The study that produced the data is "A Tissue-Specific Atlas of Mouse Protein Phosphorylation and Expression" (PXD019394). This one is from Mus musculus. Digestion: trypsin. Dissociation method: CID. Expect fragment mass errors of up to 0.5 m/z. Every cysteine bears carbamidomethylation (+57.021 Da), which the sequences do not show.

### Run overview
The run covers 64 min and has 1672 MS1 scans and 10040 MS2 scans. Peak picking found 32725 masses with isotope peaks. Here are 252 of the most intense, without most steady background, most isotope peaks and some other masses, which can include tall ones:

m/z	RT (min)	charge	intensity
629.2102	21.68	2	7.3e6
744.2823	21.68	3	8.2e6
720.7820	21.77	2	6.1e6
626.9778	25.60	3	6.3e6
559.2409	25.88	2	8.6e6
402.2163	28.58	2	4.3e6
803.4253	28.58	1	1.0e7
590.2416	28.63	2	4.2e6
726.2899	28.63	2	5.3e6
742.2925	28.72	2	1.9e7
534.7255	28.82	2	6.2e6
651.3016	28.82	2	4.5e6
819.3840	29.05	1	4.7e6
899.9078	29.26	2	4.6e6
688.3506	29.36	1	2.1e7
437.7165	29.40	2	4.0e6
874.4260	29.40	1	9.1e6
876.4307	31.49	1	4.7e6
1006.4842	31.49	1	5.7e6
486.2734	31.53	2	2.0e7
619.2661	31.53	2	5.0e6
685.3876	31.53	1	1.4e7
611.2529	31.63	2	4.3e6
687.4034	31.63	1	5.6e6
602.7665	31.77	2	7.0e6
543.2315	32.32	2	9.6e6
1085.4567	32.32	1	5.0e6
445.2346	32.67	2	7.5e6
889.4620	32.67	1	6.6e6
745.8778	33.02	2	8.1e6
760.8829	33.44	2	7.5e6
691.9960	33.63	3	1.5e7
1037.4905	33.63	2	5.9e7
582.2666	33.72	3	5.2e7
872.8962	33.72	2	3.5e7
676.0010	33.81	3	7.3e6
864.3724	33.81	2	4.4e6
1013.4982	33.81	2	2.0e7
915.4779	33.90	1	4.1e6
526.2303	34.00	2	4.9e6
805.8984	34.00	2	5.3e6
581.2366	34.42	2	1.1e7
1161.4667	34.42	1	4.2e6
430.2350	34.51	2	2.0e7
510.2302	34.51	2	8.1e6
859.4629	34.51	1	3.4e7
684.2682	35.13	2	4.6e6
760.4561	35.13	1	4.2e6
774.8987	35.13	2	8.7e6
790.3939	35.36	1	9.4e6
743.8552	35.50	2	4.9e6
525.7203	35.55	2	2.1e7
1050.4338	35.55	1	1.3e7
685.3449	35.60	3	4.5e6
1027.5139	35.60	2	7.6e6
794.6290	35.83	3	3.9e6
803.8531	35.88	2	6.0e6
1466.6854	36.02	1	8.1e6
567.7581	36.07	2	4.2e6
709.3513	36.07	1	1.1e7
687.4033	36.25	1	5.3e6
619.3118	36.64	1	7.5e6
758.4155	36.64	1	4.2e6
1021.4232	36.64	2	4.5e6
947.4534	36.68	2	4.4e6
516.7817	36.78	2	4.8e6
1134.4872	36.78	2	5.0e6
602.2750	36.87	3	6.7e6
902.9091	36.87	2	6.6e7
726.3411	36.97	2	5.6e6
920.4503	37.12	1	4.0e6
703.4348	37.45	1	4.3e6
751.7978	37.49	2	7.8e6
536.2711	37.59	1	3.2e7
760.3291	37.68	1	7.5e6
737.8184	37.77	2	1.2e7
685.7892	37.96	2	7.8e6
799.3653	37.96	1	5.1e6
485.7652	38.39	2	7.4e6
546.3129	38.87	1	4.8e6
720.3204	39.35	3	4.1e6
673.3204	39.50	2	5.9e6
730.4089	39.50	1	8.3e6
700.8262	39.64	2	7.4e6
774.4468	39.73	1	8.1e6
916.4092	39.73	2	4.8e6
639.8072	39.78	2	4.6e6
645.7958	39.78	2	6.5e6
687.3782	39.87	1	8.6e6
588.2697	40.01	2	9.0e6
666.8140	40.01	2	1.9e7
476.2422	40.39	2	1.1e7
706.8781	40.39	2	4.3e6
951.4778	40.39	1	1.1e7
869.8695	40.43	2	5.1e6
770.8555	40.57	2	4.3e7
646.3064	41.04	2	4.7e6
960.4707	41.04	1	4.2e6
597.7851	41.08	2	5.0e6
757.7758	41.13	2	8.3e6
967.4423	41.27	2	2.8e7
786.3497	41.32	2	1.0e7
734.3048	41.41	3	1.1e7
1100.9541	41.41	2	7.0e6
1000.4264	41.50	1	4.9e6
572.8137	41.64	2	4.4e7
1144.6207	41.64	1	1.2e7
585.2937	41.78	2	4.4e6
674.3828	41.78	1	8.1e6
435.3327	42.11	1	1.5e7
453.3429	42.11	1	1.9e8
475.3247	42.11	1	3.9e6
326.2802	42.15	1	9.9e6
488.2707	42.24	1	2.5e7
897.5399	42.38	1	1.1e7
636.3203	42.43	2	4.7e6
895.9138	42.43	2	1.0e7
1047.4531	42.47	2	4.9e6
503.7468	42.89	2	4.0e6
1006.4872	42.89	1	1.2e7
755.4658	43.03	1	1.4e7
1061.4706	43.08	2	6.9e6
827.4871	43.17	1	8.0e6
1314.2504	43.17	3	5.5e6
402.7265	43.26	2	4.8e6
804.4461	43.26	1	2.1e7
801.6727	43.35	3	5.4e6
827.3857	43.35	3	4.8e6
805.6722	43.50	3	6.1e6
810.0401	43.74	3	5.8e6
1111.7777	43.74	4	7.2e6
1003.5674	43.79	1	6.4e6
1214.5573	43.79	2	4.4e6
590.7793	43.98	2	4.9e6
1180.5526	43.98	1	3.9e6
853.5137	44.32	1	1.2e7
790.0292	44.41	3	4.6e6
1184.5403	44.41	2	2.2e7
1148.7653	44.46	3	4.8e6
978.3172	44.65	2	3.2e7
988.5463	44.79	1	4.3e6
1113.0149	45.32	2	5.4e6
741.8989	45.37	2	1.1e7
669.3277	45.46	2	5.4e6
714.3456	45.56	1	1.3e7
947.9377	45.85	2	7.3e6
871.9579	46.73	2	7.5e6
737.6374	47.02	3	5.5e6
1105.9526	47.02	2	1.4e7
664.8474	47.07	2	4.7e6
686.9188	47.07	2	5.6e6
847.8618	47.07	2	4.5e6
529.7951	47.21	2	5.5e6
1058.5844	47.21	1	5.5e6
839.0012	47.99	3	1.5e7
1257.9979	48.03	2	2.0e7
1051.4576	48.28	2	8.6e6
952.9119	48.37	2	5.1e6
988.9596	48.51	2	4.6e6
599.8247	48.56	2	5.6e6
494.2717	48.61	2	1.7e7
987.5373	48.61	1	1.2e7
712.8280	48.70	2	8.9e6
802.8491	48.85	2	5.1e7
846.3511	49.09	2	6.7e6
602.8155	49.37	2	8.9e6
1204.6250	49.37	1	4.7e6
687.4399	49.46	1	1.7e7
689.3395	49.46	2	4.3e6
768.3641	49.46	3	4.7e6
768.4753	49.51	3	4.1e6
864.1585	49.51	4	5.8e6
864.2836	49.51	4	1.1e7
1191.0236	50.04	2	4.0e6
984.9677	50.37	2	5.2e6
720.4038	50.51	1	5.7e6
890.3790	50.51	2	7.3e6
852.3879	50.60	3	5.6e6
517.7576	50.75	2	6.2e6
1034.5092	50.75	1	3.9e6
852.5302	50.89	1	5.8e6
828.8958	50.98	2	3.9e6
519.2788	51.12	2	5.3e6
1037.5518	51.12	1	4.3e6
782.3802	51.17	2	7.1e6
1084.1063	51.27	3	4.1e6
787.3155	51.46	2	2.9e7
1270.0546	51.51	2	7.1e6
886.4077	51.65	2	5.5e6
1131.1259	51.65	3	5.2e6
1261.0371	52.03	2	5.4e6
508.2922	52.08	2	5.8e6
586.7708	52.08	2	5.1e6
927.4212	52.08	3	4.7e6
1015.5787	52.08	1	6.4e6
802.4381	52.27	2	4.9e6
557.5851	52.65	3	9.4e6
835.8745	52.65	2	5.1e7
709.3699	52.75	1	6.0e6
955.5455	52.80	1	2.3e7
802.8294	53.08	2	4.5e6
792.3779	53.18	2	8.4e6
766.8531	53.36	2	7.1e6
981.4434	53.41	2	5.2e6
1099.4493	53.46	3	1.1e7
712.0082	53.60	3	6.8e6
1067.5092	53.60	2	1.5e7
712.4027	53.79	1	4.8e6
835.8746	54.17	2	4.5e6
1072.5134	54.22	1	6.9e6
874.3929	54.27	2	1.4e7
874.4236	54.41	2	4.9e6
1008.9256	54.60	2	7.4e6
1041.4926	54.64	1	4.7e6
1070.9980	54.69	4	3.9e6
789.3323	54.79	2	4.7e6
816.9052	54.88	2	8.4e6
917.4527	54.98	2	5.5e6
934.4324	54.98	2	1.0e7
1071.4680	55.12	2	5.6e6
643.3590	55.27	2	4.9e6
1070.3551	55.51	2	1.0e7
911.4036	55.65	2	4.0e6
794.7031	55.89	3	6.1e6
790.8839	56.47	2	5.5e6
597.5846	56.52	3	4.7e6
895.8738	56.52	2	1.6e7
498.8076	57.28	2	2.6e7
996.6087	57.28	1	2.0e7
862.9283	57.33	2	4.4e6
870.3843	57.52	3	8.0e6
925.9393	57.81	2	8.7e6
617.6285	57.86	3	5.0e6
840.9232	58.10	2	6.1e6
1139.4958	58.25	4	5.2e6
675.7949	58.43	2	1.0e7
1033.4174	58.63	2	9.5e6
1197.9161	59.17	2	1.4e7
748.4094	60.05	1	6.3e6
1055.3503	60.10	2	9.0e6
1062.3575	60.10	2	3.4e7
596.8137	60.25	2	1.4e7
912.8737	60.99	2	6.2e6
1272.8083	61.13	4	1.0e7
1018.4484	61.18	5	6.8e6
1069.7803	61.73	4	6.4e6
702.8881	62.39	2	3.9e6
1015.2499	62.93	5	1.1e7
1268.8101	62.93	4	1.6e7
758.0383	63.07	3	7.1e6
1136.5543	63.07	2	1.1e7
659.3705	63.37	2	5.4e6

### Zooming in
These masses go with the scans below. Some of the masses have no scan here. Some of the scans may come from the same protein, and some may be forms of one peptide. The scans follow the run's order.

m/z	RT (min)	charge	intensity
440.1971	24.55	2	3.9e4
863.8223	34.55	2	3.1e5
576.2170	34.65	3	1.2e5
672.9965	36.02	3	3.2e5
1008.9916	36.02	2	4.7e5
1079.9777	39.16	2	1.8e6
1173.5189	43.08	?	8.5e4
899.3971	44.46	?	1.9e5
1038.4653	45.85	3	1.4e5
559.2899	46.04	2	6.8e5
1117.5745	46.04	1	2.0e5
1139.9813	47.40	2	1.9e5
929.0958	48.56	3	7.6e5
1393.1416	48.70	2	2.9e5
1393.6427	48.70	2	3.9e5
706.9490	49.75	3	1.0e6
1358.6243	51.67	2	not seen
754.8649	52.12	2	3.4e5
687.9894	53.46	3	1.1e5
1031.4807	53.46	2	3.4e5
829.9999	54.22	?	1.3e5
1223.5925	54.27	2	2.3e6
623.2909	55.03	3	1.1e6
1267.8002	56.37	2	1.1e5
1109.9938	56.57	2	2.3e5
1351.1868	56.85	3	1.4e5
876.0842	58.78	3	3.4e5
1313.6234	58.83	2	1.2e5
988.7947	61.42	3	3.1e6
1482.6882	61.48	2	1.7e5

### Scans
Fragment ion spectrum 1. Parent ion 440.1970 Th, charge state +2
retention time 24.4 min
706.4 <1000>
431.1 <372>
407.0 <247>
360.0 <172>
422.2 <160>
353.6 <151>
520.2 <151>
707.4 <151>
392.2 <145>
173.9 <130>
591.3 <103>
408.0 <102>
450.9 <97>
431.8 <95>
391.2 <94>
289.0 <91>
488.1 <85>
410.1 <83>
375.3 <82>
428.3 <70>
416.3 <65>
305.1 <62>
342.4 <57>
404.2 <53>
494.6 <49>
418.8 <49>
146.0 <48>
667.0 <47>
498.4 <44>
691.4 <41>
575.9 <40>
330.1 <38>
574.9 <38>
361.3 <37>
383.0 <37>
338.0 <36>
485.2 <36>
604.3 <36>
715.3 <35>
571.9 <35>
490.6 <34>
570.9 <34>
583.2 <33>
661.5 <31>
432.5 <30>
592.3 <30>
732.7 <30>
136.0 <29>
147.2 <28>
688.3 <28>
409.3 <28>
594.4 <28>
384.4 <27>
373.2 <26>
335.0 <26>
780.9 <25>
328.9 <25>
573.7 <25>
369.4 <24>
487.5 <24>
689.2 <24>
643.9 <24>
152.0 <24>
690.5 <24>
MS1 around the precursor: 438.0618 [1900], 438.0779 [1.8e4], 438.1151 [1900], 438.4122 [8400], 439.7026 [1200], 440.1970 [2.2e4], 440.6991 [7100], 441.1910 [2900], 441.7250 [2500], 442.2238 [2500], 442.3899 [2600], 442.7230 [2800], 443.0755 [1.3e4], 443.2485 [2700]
Candidates:
* [Acetyl]-MDAQSSAK 0.99
From: Choline-phosphate cytidylyltransferase A (Pcyt1a, P49586)
Matched peaks: 146.0 a(1), 173.9 b(1), 289.0 b(2), 305.1 y(3), 353.6 y(7)^2, 360.0 b(3), 392.2 y(4), 431.1 prec-H2O^2, 488.1 b(4), 520.2 y(5), 591.3 y(6), 592.3 y(6) 13C, 688.3 y(7)-H2O, 706.4 y(7), 707.4 y(7) 13C

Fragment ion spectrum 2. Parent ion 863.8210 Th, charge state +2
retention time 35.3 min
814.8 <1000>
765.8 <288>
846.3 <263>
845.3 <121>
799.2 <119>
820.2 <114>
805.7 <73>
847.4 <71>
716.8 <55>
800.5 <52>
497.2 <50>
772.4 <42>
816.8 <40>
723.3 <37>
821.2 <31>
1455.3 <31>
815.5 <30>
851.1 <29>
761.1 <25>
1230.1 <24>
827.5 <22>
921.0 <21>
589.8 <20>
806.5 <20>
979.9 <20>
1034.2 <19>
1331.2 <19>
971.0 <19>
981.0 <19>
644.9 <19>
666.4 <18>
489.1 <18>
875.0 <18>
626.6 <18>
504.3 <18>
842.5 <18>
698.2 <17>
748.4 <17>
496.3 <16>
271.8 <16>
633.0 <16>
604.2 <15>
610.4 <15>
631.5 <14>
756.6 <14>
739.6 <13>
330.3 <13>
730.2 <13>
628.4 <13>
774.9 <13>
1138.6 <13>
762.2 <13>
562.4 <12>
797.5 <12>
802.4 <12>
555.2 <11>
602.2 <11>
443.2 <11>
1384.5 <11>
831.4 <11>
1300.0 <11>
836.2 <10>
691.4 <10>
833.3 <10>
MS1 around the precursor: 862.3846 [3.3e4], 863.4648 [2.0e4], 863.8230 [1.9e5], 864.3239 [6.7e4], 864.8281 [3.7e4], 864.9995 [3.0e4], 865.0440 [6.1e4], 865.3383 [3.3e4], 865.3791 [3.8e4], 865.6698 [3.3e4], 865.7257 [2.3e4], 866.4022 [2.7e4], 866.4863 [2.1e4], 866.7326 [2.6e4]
Candidates:
* IS[Phospho]DS[Phospho]ES[Phospho]EELPKPR 0.90
From: Protein IWS1 homolog (Iws1, Q8C1D8)
Matched peaks: 497.2 y(4), 761.1 b(6)-H3PO4, 762.2 b(6)-H3PO4 13C, 814.8 prec-H3PO4^2, 1230.1 b(9), 1455.3 b(11)

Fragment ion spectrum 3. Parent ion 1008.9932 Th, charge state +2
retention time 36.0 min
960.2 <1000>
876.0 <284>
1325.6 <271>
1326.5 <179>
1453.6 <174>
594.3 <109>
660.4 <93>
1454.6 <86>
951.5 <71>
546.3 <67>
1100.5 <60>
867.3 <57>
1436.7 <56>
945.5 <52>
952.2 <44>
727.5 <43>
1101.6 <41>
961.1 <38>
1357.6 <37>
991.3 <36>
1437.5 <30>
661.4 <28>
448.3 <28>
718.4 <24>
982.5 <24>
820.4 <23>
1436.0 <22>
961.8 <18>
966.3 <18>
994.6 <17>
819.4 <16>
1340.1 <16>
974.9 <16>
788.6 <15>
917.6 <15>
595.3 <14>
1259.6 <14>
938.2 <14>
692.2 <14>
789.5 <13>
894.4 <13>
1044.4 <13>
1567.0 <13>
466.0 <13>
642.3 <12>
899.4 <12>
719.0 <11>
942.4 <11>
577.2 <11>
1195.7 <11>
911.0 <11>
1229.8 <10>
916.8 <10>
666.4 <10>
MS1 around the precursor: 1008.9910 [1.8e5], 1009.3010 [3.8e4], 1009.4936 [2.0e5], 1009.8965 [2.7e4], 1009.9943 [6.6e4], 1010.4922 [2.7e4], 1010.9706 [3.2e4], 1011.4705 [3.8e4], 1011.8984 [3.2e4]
Candidates:
* VS[Phospho]PSIQPQPQSQPTSLSR 0.98
From: Tensin-1 (Tns1, E9Q0S6)
Matched peaks: 594.3 b(6)-H3PO4, 595.3 b(6)-H3PO4 13C, 660.4 y(6), 661.4 y(6) 13C, 718.4 y(13)-H2O^2, 727.5 y(13)^2, 819.4 b(8)-H3PO4, 876.0 y(16)^2, 960.2 prec-H3PO4^2, 1100.5 y(10), 1101.6 y(10) 13C, 1259.6 b(12)-H3PO4, 1325.6 y(12), 1326.5 y(12) 13C, 1357.6 b(12), 1453.6 y(13), 1454.6 b(13)

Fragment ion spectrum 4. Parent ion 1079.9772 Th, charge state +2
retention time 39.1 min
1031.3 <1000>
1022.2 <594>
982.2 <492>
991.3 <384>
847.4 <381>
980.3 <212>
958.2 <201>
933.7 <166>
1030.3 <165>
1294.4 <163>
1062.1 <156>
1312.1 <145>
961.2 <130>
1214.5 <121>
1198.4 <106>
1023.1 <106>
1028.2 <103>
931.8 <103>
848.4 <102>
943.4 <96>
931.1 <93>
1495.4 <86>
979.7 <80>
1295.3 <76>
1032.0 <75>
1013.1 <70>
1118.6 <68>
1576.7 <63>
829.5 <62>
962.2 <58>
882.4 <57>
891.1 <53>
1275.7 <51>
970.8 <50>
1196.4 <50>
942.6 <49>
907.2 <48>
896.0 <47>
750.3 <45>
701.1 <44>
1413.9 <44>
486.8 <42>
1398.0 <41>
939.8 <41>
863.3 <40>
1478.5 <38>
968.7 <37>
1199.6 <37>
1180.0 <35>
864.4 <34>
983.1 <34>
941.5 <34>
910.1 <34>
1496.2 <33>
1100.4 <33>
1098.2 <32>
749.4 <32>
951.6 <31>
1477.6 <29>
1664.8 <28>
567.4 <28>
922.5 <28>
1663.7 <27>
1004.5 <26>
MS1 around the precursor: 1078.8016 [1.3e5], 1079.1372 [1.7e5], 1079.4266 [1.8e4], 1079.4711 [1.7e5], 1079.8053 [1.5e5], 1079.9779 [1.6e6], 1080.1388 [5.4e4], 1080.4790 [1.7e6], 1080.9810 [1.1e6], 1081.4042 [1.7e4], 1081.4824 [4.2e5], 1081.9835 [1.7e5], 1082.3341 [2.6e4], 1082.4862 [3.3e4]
Candidates:
* LSPAKS[Phospho]PSLS[Phospho]PSPPS[Phospho]PIEK 0.85
* LS[Phospho]PAKSPSLS[Phospho]PSPPS[Phospho]PIEK 0.10
Localization is not certain.
From: Microtubule-associated protein 1B (Map1b, P14873)
Matched peaks under the best match: 749.4 y(7)-H3PO4, 847.4 y(7), 863.3 b(9)-H3PO4, 882.4 y(16)-H3PO4^2, 931.8 y(16)^2, 943.4 b(9)-H2O, 958.2 b(18)-H3PO4^2, 961.2 b(9), 962.2 b(9) 13C, 980.3 y(17)^2, 1030.3 b(10)-H3PO4, 1100.4 y(10)-H3PO4, 1198.4 y(10), 1214.5 b(12)-H3PO4, 1294.4 b(12)-H2O or y(11)-NH3, 1477.6 y(13)-H2O, 1495.4 y(13)

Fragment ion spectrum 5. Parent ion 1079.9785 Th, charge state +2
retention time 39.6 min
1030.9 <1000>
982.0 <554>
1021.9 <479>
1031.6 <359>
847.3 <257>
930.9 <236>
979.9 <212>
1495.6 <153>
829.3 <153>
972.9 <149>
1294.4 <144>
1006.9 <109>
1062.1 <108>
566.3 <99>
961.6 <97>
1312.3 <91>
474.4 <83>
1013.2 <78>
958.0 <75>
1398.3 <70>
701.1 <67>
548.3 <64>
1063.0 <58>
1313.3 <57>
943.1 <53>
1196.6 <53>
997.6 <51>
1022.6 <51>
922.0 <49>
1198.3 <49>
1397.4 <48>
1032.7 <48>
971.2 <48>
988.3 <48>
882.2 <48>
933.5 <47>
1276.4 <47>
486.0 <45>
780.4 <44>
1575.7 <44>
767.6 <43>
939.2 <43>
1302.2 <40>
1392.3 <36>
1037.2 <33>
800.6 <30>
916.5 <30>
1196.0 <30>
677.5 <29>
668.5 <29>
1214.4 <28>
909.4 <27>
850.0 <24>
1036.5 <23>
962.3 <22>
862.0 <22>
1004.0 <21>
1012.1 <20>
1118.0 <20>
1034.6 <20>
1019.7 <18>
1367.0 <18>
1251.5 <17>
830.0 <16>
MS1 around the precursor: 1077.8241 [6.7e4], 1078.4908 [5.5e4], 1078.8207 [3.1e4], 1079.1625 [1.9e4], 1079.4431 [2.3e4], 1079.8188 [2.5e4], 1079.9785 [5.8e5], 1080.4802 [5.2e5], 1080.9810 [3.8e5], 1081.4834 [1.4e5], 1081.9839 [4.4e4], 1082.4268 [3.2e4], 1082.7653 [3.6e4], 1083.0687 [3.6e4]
Same precursor as scan 4. Shared peaks include scan 4's b(9), y(7), y(10), y(13) and y(17)^2.
Candidates:
* LSPAKS[Phospho]PSLS[Phospho]PSPPS[Phospho]PIEK 0.70
* LSPAKS[Phospho]PSLS[Phospho]PS[Phospho]PPSPIEK 0.15
Localization is not certain.
From: Microtubule-associated protein 1B (Map1b, P14873), if the peptide is right
Matched peaks under the best match: 566.3 b(6)-H3PO4, 829.3 y(7)-H2O, 847.3 y(7), 916.5 y(8)-H2O, 930.9 y(17)-H3PO4^2, 958.0 b(18)-H3PO4^2, 961.6 b(9), 979.9 y(17)^2, 1006.9 b(18)^2, 1030.9 prec-H3PO4^2, 1198.3 y(10), 1214.4 b(12)-H3PO4, 1294.4 b(12)-H2O or y(11)-NH3, 1312.3 b(12), 1313.3 b(12) 13C, 1495.6 y(13), 1575.7 b(15)-H3PO4

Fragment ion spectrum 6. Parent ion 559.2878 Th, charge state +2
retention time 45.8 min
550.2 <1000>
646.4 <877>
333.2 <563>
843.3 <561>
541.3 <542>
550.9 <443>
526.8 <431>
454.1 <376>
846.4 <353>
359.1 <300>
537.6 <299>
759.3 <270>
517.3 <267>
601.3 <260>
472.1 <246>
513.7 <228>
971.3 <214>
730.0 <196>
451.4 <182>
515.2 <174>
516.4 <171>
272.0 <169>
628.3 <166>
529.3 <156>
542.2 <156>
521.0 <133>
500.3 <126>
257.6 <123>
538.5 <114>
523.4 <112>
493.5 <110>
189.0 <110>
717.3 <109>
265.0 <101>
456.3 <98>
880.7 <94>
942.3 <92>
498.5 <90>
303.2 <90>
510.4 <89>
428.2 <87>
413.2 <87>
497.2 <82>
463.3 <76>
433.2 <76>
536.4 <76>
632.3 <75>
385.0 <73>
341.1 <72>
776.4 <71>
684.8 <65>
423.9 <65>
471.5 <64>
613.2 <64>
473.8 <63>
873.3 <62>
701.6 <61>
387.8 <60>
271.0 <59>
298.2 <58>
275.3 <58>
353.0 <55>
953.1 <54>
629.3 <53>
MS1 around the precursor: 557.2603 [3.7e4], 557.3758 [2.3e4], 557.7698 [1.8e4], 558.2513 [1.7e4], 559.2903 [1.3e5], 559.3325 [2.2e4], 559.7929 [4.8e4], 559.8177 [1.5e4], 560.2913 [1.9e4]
Candidates:
* [Carbamyl]-DLSLEEIQK 0.90
From: Stathmin (Stmn1, P54227) (or a close relative)
Matched peaks: 272.0 b(2), 275.3 y(2), 341.1 b(3)-H2O, 359.1 b(3), 423.9 y(7)^2, 454.1 b(4)-H2O, 472.1 b(4), 517.3 y(4), 550.2 prec-H2O^2, 601.3 b(5), 628.3 y(5)-H2O, 646.4 y(5), 759.3 y(6), 843.3 b(7), 846.4 y(7), 971.3 b(8)

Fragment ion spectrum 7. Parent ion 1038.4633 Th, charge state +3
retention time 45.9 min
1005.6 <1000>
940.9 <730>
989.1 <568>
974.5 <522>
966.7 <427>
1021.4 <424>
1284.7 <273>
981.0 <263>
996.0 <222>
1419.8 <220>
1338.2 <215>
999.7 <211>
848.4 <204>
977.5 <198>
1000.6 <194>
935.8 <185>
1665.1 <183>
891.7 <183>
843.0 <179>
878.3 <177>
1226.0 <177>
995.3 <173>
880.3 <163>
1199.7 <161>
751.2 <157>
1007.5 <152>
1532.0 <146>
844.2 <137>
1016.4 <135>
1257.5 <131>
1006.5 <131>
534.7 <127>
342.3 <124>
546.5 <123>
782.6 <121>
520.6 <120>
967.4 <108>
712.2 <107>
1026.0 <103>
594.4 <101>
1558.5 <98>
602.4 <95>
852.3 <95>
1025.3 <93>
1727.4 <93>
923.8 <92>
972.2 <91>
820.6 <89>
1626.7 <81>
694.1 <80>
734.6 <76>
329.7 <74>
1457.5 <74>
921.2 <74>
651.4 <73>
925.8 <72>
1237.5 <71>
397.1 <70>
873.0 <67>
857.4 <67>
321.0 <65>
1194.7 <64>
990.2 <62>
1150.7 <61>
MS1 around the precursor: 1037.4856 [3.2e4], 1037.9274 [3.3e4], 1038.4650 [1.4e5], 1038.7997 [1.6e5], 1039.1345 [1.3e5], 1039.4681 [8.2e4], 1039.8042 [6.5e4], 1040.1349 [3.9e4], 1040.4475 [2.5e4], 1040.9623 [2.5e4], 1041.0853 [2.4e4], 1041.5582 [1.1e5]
Candidates: no peptide assigned

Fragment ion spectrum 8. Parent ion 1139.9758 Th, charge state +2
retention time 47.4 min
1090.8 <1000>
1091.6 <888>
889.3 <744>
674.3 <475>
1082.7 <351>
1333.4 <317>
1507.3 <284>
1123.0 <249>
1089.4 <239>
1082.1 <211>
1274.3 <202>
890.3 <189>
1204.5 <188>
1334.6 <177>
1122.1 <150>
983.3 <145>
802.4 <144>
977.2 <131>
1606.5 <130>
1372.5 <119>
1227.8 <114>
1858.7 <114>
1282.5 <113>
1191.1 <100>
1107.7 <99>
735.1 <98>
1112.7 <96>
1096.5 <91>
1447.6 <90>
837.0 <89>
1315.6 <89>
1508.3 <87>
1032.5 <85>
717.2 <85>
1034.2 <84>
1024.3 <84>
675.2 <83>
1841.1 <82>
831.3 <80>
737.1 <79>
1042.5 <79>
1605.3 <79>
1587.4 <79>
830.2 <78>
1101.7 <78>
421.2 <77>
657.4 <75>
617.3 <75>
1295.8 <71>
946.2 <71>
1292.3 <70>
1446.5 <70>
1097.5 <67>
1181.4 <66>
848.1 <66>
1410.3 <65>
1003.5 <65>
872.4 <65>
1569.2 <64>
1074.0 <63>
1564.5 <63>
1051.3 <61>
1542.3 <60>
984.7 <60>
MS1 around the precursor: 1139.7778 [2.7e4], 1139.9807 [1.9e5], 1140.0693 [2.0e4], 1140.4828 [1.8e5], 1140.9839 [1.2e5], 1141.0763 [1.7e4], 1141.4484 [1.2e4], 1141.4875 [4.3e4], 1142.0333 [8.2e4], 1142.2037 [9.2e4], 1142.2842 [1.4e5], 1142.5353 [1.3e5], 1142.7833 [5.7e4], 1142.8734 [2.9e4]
Candidates:
* SETGS[Phospho]QYLEDSISQGPVCNK 0.55
* SET[Phospho]GSQYLEDSISQGPVCNK 0.25
* S[Phospho]ETGSQYLEDSISQGPVCNK 0.15
Localization is not certain.
From: Lysophosphatidic acid receptor 3 (Lpar3, Q9EQ31)
Matched peaks under the best match: 421.2 y(3), 617.3 y(5), 674.3 y(6), 675.2 y(6) 13C, 735.1 b(7)-H3PO4, 802.4 y(7), 872.4 y(8)-NH3, 889.3 y(8), 890.3 y(8) 13C, 946.2 b(8), 977.2 b(9)-H3PO4, 1089.4 y(10), 1090.8 prec-H3PO4^2, 1096.5 y(19)^2, 1204.5 y(11), 1315.6 y(12)-H2O, 1333.4 y(12), 1372.5 b(12)-H2O, 1446.5 y(13), 1564.5 b(15)-H3PO4, 1858.7 b(17)

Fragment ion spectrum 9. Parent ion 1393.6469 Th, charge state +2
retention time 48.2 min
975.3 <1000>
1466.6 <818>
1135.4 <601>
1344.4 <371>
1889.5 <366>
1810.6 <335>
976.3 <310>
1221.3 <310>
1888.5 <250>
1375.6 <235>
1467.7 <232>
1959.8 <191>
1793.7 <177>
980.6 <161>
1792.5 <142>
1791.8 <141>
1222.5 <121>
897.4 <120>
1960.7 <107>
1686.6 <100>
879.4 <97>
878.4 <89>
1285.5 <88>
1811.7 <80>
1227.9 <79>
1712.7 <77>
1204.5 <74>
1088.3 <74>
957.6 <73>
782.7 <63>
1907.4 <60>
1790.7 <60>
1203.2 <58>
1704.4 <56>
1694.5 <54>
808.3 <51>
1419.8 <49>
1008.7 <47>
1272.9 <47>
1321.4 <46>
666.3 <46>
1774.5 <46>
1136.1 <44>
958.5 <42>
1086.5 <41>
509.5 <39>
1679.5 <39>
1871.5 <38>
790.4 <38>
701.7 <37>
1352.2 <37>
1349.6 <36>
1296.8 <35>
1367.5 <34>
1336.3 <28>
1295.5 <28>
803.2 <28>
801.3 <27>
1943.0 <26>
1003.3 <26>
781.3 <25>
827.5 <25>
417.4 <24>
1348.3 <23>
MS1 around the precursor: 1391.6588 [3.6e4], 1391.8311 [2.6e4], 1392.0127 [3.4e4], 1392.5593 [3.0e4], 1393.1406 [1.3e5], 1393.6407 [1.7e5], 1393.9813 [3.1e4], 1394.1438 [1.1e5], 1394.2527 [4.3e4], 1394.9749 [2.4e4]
Candidates:
* AGSGEDPVLAPSGT[Phospho]PPPSIPPDETFGGR selected as M+1 0.90
* AGSGEDPVLAPS[Phospho]GTPPPSIPPDETFGGR selected as M+1 0.05
Localization is not certain.
From: Proline-, glutamic acid- and leucine-rich protein 1 (Pelp1, Q9DBD5)
Matched peaks under the best match: 666.3 y(6), 781.3 y(7), 808.3 b(9)-H2O, 878.4 y(8), 879.4 b(10)-H2O, 897.4 b(10), 975.3 y(9), 976.3 y(9) 13C, 980.6 y(19)^2, 1088.3 y(10), 1135.4 y(22)^2, 1221.3 b(14)-H3PO4, 1285.5 y(25)^2, 1344.4 prec-H3PO4^2, 1466.6 y(14), 1467.7 y(14) 13C, 1686.6 y(16)-H2O, 1712.7 b(19)-H3PO4, 1774.5 y(17)-NH3, 1790.7 y(18)-H3PO4, 1791.8 y(17), 1792.5 b(19)-H2O, 1793.7 b(19)-NH3, 1810.6 b(19), 1811.7 b(19) 13C, 1888.5 y(18), 1959.8 y(19), 1960.7 y(19) 13C

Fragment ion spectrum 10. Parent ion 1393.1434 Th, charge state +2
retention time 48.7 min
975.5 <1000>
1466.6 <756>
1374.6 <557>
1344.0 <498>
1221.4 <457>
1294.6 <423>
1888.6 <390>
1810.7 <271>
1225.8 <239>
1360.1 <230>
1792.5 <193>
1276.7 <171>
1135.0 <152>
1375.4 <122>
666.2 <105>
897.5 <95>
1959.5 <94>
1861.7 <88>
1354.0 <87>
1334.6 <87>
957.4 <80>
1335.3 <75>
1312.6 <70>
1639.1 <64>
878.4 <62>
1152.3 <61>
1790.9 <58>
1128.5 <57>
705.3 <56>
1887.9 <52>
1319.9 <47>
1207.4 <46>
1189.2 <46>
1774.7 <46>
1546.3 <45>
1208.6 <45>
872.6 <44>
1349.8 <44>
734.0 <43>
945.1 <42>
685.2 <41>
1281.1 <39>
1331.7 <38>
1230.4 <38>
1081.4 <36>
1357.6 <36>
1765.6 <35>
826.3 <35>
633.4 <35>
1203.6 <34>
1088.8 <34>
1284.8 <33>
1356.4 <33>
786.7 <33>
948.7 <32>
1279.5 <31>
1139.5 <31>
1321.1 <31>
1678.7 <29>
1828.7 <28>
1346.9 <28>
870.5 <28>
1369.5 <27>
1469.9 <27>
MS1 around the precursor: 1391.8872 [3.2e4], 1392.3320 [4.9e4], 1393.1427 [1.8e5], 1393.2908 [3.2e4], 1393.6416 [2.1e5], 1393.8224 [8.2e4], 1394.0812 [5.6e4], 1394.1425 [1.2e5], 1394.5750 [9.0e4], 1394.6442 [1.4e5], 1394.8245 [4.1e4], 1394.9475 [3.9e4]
Candidates:
* AGSGEDPVLAPSGT[Phospho]PPPSIPPDETFGGR 0.85
From: Proline-, glutamic acid- and leucine-rich protein 1 (Pelp1, Q9DBD5)
Matched peaks: 666.2 y(6), 685.2 a(8), 734.0 y(14)^2, 826.3 b(9), 878.4 y(8), 897.5 b(10), 945.1 y(18)^2, 957.4 y(9)-H2O, 975.5 y(9), 1081.4 b(12), 1135.0 y(22)^2, 1221.4 b(14)-H3PO4, 1276.7 y(25)-H2O^2, 1344.0 prec-H3PO4^2, 1357.6 y(27)^2, 1369.5 y(13), 1466.6 y(14), 1774.7 y(17)-NH3, 1790.9 y(18)-H3PO4, 1810.7 b(19), 1861.7 y(19)-H3PO4, 1888.6 y(18), 1959.5 y(19)

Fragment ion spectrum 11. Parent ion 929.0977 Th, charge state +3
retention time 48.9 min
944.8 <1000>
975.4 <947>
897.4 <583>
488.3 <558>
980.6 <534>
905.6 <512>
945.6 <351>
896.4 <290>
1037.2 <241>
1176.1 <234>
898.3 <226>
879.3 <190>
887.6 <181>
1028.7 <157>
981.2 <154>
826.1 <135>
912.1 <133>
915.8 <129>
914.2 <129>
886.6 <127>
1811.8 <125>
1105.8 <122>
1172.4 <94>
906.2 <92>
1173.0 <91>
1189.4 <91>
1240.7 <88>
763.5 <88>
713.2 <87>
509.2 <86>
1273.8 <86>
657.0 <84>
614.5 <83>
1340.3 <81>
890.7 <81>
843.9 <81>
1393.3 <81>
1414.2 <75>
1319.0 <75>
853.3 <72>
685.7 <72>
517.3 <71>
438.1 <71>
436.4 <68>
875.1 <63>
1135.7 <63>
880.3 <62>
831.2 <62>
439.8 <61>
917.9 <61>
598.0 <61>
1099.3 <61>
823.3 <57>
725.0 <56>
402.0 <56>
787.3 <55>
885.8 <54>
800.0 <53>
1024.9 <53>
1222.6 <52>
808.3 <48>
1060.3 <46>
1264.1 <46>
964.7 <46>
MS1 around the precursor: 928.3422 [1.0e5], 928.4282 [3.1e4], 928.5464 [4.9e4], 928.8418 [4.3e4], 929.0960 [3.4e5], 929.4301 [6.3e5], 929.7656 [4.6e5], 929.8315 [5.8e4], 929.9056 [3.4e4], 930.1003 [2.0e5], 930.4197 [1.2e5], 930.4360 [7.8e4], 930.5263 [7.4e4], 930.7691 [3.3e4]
The same neutral mass as scan 10, in a different charge state and at about the same time. The peaks in common include scan 10's b(9), b(10), y(9) and y(18)^2.
Candidates:
* AGSGEDPVLAPSGT[Phospho]PPPSIPPDETFGGR 0.65
* AGSGEDPVLAPSGTPPPS[Phospho]IPPDETFGGR 0.15
* AGSGEDPVLAPS[Phospho]GTPPPSIPPDETFGGR 0.05
Localization is not certain.
From: Proline-, glutamic acid- and leucine-rich protein 1 (Pelp1, Q9DBD5)
Matched peaks under the best match: 402.0 b(5), 439.8 y(8)^2, 488.3 y(9)^2, 517.3 b(6), 713.2 b(8), 725.0 y(14)-H2O^2, 808.3 b(9)-H2O, 826.1 b(9), 843.9 y(16)-H2O^2, 853.3 y(16)^2, 879.3 b(10)-H2O, 880.3 b(10)-H2O 13C, 897.4 b(10), 898.3 b(10) 13C, 906.2 b(19)^2, 944.8 y(18)^2, 975.4 y(9), 980.6 y(19)^2, 1037.2 y(20)^2, 1060.3 b(22)^2

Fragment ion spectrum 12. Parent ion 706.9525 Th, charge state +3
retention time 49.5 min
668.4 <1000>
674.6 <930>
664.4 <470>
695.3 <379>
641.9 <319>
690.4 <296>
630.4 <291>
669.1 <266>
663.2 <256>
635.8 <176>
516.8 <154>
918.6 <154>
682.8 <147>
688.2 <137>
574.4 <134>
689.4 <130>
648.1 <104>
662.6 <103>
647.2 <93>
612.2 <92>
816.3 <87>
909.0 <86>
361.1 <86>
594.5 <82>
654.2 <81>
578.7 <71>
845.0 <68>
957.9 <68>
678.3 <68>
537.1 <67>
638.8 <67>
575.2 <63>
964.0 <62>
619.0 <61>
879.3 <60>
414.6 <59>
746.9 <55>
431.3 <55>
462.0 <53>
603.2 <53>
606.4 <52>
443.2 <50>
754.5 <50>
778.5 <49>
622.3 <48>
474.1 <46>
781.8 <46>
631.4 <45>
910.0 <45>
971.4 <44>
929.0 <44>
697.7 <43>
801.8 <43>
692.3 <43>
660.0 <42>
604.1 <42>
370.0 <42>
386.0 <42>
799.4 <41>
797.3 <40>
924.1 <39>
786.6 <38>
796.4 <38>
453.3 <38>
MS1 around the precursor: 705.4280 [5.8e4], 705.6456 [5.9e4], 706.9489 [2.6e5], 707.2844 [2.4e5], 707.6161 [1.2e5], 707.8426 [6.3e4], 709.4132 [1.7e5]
Candidates:
* WPFSGKTS[Phospho]PSS[Phospho]S[Phospho]PASLSR 0.25
* WPFSGKTS[Phospho]PS[Phospho]SS[Phospho]PASLSR 0.15
* WPFS[Phospho]GKTS[Phospho]PSSS[Phospho]PASLSR 0.10
* WPFSGKT[Phospho]S[Phospho]PSSS[Phospho]PASLSR 0.10
Localization is not certain.
From: Choline-phosphate cytidylyltransferase A (Pcyt1a, P49586), if the peptide is right
Matched peaks under the best match: 431.3 b(3), 630.4 y(6), 631.4 y(6) 13C, 674.6 prec-H3PO4^3, 797.3 y(7), 918.6 y(16)^2, 924.1 b(17)-H3PO4^2, 971.4 b(8)

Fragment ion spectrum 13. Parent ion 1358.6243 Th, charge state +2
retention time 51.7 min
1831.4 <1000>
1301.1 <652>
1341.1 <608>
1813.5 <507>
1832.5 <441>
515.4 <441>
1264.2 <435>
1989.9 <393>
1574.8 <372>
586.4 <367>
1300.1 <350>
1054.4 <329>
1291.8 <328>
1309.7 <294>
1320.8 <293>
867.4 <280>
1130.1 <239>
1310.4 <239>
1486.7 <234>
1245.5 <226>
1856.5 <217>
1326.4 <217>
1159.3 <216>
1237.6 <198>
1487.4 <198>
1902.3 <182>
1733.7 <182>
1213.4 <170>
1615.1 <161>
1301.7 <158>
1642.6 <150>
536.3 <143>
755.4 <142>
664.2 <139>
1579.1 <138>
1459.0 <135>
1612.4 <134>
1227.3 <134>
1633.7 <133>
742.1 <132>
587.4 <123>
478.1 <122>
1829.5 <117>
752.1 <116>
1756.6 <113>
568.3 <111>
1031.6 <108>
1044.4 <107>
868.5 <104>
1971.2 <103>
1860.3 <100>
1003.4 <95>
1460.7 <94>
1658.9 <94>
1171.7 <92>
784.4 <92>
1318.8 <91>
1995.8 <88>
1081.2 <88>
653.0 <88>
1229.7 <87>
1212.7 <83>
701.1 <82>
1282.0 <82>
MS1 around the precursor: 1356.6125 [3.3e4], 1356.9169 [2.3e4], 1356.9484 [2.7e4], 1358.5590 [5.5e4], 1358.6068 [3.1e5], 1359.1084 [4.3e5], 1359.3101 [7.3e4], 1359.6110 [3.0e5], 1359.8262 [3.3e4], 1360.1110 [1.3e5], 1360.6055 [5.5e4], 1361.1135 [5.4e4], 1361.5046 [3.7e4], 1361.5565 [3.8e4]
Candidates:
* LILTDNGSAPTFCS[Phospho]DDEDVAPLSAK 0.90
From: Protein FAM193A (Fam193a, Q8CGI1)
Matched peaks: 515.4 y(5), 568.3 y(6)-H2O, 586.4 y(6), 587.4 y(6) 13C, 867.4 b(9)-H2O or y(16)-H3PO4^2, 1044.4 y(10), 1081.2 y(20)^2, 1212.7 b(12)-H2O, 1245.5 y(23)^2, 1309.7 prec-H3PO4^2, 1326.4 y(12), 1486.7 y(13), 1574.8 b(15)-H3PO4, 1633.7 y(14), 1733.7 y(16)-H3PO4, 1831.4 y(16), 1832.5 y(16) 13C, 1989.9 y(18)

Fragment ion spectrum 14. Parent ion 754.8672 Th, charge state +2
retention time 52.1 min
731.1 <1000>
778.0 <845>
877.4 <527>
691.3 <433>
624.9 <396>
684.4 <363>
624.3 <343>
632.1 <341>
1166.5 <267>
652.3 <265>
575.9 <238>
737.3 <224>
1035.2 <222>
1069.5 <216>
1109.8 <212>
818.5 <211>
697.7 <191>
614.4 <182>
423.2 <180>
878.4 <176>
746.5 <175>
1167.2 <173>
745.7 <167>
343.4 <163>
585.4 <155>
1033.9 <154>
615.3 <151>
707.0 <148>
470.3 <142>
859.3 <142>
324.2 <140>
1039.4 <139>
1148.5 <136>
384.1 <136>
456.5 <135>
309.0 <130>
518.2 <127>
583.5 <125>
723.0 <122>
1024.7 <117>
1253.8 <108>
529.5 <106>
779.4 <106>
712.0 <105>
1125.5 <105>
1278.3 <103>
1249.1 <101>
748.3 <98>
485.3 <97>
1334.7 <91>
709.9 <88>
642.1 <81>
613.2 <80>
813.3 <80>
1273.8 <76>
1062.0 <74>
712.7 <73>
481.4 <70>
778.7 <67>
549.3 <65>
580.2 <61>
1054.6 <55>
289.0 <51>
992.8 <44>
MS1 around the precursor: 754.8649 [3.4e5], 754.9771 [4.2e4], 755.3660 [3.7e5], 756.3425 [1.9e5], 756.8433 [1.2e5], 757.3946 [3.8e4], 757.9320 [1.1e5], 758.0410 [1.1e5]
Candidates: no reliable match

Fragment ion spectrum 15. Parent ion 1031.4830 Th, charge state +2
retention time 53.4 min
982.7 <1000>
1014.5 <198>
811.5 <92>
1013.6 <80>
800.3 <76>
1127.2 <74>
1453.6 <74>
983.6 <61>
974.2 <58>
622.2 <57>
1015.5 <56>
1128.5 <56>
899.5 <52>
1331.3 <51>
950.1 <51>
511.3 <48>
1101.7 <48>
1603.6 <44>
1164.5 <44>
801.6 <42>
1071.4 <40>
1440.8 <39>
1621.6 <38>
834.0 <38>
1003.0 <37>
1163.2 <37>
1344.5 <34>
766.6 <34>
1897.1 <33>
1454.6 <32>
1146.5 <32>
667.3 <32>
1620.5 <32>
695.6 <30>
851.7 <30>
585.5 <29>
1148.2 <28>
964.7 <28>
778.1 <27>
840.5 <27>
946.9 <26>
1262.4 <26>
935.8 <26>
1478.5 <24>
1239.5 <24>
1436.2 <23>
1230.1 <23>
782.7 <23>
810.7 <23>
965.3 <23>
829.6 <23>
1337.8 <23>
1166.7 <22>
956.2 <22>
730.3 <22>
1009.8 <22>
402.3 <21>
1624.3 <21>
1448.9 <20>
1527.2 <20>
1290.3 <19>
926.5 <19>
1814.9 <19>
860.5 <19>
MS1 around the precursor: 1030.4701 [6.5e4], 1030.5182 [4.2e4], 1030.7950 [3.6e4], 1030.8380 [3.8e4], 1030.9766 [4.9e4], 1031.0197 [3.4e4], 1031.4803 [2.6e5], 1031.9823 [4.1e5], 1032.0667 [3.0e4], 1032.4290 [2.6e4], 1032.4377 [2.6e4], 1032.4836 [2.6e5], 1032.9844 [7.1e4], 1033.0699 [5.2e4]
Candidates:
* LGGDVS[Phospho]PTQIDVSQFGSFK 0.98
From: Microtubule-associated protein 1B (Map1b, P14873)
Matched peaks: 511.3 b(6)-H3PO4, 800.3 y(7), 899.5 y(8), 982.7 prec-H3PO4^2, 1014.5 y(9), 1015.5 y(9) 13C, 1146.5 b(11)-NH3, 1164.5 b(12)-H3PO4, 1262.4 b(12), 1453.6 y(13), 1454.6 y(13) 13C, 1603.6 y(14)-NH3, 1621.6 y(15)-H3PO4

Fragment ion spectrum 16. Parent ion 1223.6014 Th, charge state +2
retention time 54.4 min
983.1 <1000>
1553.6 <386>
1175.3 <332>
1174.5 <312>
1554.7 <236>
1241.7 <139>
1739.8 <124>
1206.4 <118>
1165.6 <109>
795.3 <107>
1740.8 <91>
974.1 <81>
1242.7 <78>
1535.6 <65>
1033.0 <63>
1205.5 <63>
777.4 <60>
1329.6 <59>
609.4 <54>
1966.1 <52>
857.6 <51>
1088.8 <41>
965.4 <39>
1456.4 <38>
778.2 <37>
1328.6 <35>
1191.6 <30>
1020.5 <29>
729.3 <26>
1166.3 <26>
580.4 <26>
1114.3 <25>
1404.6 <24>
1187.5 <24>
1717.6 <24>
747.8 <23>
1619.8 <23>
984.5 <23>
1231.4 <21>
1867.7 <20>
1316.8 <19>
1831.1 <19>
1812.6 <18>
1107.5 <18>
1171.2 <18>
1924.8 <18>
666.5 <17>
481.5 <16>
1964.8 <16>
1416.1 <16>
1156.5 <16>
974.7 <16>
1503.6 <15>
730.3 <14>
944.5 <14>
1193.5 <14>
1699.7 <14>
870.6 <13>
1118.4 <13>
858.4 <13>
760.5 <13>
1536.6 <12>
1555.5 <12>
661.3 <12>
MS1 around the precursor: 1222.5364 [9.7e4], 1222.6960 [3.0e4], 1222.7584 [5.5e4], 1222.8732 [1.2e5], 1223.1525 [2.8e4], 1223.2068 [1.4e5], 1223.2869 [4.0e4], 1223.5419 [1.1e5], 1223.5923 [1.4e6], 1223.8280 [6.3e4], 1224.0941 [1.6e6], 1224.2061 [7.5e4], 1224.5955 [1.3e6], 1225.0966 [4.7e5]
Candidates:
* S[Phospho]QSVPGAWPGASPLSSQPLLGSSR 0.80
* SQS[Phospho]VPGAWPGASPLSSQPLLGSSR 0.15
Localization is not certain.
From: Tensin-1 (Tns1, E9Q0S6)
Matched peaks under the best match: 609.4 b(7)-H3PO4, 729.3 y(7), 730.3 y(7) 13C, 777.4 y(16)^2, 795.3 b(8)-H3PO4, 857.6 y(8), 858.4 y(8) 13C, 944.5 y(9), 974.1 y(20)-H2O^2, 983.1 y(20)^2, 1020.5 b(11)-H3PO4, 1107.5 b(12)-H3PO4, 1174.5 prec-H3PO4^2, 1187.5 b(12)-H2O, 1205.5 b(12), 1241.7 y(12), 1242.7 y(12) 13C, 1328.6 y(13), 1404.6 b(15)-H3PO4, 1535.6 y(16)-H2O, 1536.6 y(16)-H2O 13C, 1553.6 y(16), 1554.7 y(16) 13C, 1619.8 b(17)-H3PO4, 1717.6 b(17), 1739.8 y(17), 1740.8 y(17) 13C

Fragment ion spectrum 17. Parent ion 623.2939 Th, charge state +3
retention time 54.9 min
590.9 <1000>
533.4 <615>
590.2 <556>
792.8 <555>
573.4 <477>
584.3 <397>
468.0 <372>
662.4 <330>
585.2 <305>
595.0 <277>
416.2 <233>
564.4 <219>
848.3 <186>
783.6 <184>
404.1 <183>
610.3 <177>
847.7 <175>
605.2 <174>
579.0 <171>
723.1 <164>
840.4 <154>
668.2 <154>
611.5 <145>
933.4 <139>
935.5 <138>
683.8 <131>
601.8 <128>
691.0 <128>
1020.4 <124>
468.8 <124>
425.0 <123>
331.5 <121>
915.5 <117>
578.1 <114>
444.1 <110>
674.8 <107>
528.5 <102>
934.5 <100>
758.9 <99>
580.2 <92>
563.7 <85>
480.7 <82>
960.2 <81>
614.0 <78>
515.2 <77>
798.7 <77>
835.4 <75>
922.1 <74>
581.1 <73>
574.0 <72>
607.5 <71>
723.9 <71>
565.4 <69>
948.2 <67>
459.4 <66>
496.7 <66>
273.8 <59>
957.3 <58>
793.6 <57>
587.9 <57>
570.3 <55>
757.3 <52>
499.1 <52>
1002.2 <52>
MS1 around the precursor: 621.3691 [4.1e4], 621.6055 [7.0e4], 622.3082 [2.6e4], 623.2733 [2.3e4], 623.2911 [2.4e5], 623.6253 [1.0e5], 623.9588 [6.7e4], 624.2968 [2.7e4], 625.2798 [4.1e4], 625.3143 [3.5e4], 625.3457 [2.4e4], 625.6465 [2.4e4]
Candidates:
* GLLSQGS[Phospho]PLSWEETQR 0.80
* GLLS[Phospho]QGSPLSWEETQR 0.20
Localization is not certain.
From: Glutamate--cysteine ligase catalytic subunit (Gclc, P97494)
Matched peaks under the best match: 404.1 y(3), 468.0 y(7)^2, 499.1 b(5), 515.2 y(4)-H2O, 533.4 y(4), 573.4 y(9)^2, 590.9 prec-H3PO4^3, 662.4 y(5), 668.2 b(12)^2, 683.8 b(13)-H3PO4^2, 723.1 b(7), 792.8 y(13)^2, 835.4 b(9)-H3PO4, 847.7 b(15)^2, 848.3 y(6), 933.4 b(9), 934.5 b(9) 13C, 935.5 y(7), 1020.4 b(10)

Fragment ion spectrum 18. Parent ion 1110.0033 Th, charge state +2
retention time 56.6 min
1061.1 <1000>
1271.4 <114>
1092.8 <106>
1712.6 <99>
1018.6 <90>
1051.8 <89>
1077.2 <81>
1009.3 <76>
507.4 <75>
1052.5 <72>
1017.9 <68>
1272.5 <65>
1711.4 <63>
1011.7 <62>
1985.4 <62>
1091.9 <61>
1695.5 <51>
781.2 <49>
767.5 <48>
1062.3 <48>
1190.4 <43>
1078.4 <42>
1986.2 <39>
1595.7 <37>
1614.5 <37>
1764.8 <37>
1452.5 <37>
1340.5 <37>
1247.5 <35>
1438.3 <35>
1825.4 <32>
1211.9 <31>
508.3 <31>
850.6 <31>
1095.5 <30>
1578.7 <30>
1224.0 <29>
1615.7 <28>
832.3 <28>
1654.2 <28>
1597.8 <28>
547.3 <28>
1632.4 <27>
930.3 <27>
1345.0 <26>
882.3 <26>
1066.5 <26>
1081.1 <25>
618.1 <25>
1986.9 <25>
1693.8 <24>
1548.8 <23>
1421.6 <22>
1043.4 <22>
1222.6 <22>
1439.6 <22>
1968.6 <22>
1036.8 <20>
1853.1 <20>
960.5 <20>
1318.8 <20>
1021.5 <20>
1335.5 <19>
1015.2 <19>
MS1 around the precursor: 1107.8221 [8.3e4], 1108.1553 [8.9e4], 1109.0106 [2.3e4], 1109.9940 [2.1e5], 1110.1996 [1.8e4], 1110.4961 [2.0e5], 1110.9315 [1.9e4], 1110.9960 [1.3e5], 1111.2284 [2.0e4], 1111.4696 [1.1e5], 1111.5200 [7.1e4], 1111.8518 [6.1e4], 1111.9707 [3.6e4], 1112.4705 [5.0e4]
Candidates:
* SPPLLGSES[Phospho]PYEDFLSADSK 0.98
From: Microtubule-associated protein 1B (Map1b, P14873)
Matched peaks: 547.3 b(6)-H2O, 767.5 y(7), 781.2 b(8), 882.3 y(8), 930.3 b(9)-H2O, 1061.1 prec-H3PO4^2, 1066.5 y(19)^2, 1190.4 b(11)-H2O, 1271.4 y(11), 1272.5 y(11) 13C, 1340.5 y(12)-H3PO4, 1421.6 y(12)-NH3, 1452.5 b(13), 1614.5 b(15)-H3PO4, 1615.7 b(15)-H3PO4 13C, 1711.4 y(15), 1712.6 b(15)

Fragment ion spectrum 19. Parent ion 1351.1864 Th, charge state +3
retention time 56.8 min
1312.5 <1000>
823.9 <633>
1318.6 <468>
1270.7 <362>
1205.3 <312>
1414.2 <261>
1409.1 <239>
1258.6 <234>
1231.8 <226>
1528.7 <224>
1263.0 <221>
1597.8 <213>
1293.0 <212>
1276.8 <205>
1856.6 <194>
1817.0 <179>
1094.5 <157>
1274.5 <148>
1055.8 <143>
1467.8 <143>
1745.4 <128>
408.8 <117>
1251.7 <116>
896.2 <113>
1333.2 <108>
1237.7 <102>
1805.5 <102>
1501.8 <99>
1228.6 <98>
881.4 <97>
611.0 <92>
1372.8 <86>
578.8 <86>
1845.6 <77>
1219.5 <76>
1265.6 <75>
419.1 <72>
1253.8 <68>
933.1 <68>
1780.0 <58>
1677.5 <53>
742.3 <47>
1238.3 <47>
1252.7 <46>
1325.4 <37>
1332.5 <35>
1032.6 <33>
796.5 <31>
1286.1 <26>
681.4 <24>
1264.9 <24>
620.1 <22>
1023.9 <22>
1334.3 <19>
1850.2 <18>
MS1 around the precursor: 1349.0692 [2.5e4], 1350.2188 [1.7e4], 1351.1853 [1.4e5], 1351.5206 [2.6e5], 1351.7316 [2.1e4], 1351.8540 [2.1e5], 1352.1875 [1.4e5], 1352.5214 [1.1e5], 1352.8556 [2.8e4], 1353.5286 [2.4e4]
Candidates:
* [Acetyl]-AEPSVESSS[Phospho]PGGS[Phospho]ATSEDHEFDPSADMLVHDFDDER 0.25
* [Acetyl]-AEPSVESSS[Phospho]PGGSATS[Phospho]EDHEFDPSADMLVHDFDDER 0.15
* [Acetyl]-AEPSVESSS[Phospho]PGGSAT[Phospho]SEDHEFDPSADMLVHDFDDER 0.15
* [Acetyl]-AEPSVESS[Phospho]SPGGS[Phospho]ATSEDHEFDPSADMLVHDFDDER 0.05
Localization is not certain.
From: Mesoderm induction early response protein 1 (Mier1, Q5UAK0), if the peptide is right
Matched peaks under the best match: 419.1 y(3), 681.4 y(5), 742.3 b(7), 796.5 y(6), 823.9 y(14)^2, 881.4 y(15)^2, 933.1 y(7), 1032.6 y(8), 1251.7 b(23)^2, 1253.8 y(21)^2, 1258.6 y(10)-H2O, 1270.7 y(34)^3, 1276.8 y(10), 1318.6 prec-H3PO4^3, 1414.2 y(24)-H2O^2, 1501.8 b(28)-H2O^2, 1528.7 y(27)^2 or b(15)-H2O, 1817.0 b(33)^2, 1856.6 y(33)^2 or y(34)-H3PO4^2

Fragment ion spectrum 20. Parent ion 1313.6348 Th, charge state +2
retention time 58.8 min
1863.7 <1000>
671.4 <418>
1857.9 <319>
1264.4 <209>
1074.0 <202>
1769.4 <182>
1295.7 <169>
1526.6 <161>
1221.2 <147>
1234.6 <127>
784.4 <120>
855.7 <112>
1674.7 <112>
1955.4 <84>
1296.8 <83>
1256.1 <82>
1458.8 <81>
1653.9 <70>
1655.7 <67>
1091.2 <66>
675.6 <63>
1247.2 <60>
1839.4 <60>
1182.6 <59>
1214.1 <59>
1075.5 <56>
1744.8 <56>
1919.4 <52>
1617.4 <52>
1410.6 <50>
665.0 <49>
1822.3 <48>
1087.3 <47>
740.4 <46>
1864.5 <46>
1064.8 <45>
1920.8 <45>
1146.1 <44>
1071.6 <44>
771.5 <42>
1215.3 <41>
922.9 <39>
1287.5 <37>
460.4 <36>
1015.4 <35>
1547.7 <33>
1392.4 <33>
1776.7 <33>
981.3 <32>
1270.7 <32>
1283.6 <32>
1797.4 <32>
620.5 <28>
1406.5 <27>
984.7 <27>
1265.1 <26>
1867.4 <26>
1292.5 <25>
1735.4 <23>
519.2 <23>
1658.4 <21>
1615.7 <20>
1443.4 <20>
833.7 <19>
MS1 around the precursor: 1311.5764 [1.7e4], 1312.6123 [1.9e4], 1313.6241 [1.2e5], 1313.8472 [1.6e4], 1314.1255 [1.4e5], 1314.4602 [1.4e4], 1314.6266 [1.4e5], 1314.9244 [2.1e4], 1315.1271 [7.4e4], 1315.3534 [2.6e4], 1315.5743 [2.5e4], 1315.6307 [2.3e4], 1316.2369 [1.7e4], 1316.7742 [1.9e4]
Candidates:
* AQS[Phospho]LPSVPLSCATYSEALPNWVR 0.95
* AQSLPS[Phospho]VPLSCATYSEALPNWVR 0.05
Localization is not certain.
From: Patatin-like phospholipase domain-containing protein 2 (Pnpla2, Q8BJ56)
Matched peaks under the best match: 460.4 y(3), 671.4 y(5), 784.4 y(6), 855.7 y(7), 984.7 y(8), 1071.6 y(9), 1074.0 y(19)^2, 1214.1 y(21)^2, 1234.6 y(10), 1264.4 prec-H3PO4^2, 1392.4 b(13), 1406.5 y(12), 1653.9 y(14), 1744.8 b(17)-H3PO4, 1857.9 b(18)-H3PO4, 1863.7 y(16)

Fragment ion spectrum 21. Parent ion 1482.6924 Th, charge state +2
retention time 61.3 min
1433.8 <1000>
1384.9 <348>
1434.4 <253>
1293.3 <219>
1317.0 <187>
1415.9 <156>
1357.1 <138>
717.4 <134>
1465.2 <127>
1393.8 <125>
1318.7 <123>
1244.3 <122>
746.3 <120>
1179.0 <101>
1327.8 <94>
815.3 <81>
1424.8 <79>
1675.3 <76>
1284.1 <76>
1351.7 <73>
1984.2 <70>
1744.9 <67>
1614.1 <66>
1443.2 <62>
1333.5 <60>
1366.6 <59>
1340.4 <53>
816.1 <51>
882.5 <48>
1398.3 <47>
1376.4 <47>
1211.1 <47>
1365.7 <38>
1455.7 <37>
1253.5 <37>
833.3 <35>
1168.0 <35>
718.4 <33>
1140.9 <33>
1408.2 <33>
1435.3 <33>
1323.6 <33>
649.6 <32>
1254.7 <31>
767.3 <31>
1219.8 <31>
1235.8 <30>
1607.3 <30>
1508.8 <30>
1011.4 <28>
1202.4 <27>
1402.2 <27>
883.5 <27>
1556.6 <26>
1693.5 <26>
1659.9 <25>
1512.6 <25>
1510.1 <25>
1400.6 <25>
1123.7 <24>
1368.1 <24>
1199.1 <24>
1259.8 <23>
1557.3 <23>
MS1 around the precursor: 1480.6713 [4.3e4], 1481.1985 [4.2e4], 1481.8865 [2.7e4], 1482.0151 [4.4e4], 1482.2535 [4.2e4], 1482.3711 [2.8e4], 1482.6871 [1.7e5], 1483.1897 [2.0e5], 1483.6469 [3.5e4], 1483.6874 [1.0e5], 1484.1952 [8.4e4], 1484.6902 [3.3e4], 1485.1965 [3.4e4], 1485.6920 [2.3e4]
Candidates:
* VLS[Phospho]PLRS[Phospho]PPLLGSESPYEDFLSADSK 0.85
* VLS[Phospho]PLRSPPLLGSES[Phospho]PYEDFLSADSK 0.05
Localization is not certain.
From: Microtubule-associated protein 1B (Map1b, P14873)
Matched peaks under the best match: 746.3 b(6), 767.3 y(7), 815.3 b(7)-H3PO4, 882.5 y(8), 883.5 y(8) 13C, 1011.4 y(9), 1179.0 y(21)-H2O^2, 1202.4 b(10)-H2O, 1244.3 y(23)-H3PO4^2 or y(22)^2, 1253.5 y(11)-H2O, 1259.8 b(23)-H3PO4^2, 1293.3 y(23)^2, 1317.0 b(24)-H3PO4^2, 1327.8 y(24)-H3PO4^2, 1333.5 b(11), 1357.1 b(24)-H2O^2, 1433.8 prec-H3PO4^2, 1508.8 b(14)-H3PO4, 1556.6 y(14)-H2O, 1744.9 y(16)

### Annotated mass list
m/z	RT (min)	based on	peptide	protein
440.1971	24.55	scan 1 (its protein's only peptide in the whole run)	[Acetyl]-MDAQSSAK	Pcyt1a (rests on one peptide)
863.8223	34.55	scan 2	IS[Phospho]DS[Phospho]ES[Phospho]EELPKPR	Iws1
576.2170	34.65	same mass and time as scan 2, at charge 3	IS[Phospho]DS[Phospho]ES[Phospho]EELPKPR	Iws1
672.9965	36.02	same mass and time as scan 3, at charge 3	VS[Phospho]PSIQPQPQSQPTSLSR	Tns1
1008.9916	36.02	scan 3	VS[Phospho]PSIQPQPQSQPTSLSR	Tns1
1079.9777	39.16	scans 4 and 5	LSPAKS[Phospho]PSLS[Phospho]PSPPS[Phospho]PIEK (site uncertain)	Map1b
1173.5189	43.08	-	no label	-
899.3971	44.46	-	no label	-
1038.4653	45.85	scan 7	no label	-
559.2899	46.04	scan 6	[Carbamyl]-DLSLEEIQK	Stmn1 (or a close relative)
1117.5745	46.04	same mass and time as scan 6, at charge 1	[Carbamyl]-DLSLEEIQK	Stmn1 (or a close relative)
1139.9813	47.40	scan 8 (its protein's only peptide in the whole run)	SETGS[Phospho]QYLEDSISQGPVCNK (site uncertain)	Lpar3 (rests on one peptide)
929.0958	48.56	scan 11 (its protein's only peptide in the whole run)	AGSGEDPVLAPSGT[Phospho]PPPSIPPDETFGGR (site uncertain)	Pelp1 (rests on one peptide)
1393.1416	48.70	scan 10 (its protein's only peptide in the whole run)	AGSGEDPVLAPSGT[Phospho]PPPSIPPDETFGGR	Pelp1 (rests on one peptide)
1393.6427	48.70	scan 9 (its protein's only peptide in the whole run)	AGSGEDPVLAPSGT[Phospho]PPPSIPPDETFGGR selected as M+1 (site uncertain)	Pelp1 (rests on one peptide)
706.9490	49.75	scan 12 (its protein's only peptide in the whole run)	WPFSGKTS[Phospho]PSS[Phospho]S[Phospho]PASLSR (only a guess)	Pcyt1a, if the peptide is right (rests on one peptide)
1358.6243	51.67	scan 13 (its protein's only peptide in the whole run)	LILTDNGSAPTFCS[Phospho]DDEDVAPLSAK	Fam193a (rests on one peptide)
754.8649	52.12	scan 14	no label	-
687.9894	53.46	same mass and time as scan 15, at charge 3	LGGDVS[Phospho]PTQIDVSQFGSFK	Map1b
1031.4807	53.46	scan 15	LGGDVS[Phospho]PTQIDVSQFGSFK	Map1b
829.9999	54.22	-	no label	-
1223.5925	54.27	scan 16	S[Phospho]QSVPGAWPGASPLSSQPLLGSSR (site uncertain)	Tns1
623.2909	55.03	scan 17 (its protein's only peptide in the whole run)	GLLSQGS[Phospho]PLSWEETQR (site uncertain)	Gclc (rests on one peptide)
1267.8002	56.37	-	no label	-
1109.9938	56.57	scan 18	SPPLLGSES[Phospho]PYEDFLSADSK	Map1b
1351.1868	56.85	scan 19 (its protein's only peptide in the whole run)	[Acetyl]-AEPSVESSS[Phospho]PGGS[Phospho]ATSEDHEFDPSADMLVHDFDDER (only a guess)	Mier1, if the peptide is right (rests on one peptide)
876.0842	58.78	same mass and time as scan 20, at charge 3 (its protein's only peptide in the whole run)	AQS[Phospho]LPSVPLSCATYSEALPNWVR (site uncertain)	Pnpla2 (rests on one peptide)
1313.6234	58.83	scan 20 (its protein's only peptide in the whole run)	AQS[Phospho]LPSVPLSCATYSEALPNWVR (site uncertain)	Pnpla2 (rests on one peptide)
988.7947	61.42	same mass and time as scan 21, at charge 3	VLS[Phospho]PLRS[Phospho]PPLLGSESPYEDFLSADSK (site uncertain)	Map1b
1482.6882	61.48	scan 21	VLS[Phospho]PLRS[Phospho]PPLLGSESPYEDFLSADSK (site uncertain)	Map1b

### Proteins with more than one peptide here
- Scans 3 and 16: 2 peptides of Tensin-1 (Tns1, E9Q0S6). These scans cover residues 153-170 and 897-920 of its 1888 residues.
- Scans 4, 15, 18 and 21: 4 peptides of Microtubule-associated protein 1B (Map1b, P14873). These scans cover residues 1246-1264, 1389-1414 and 1492-1510 of its 2464 residues. Scan 5 may belong here too.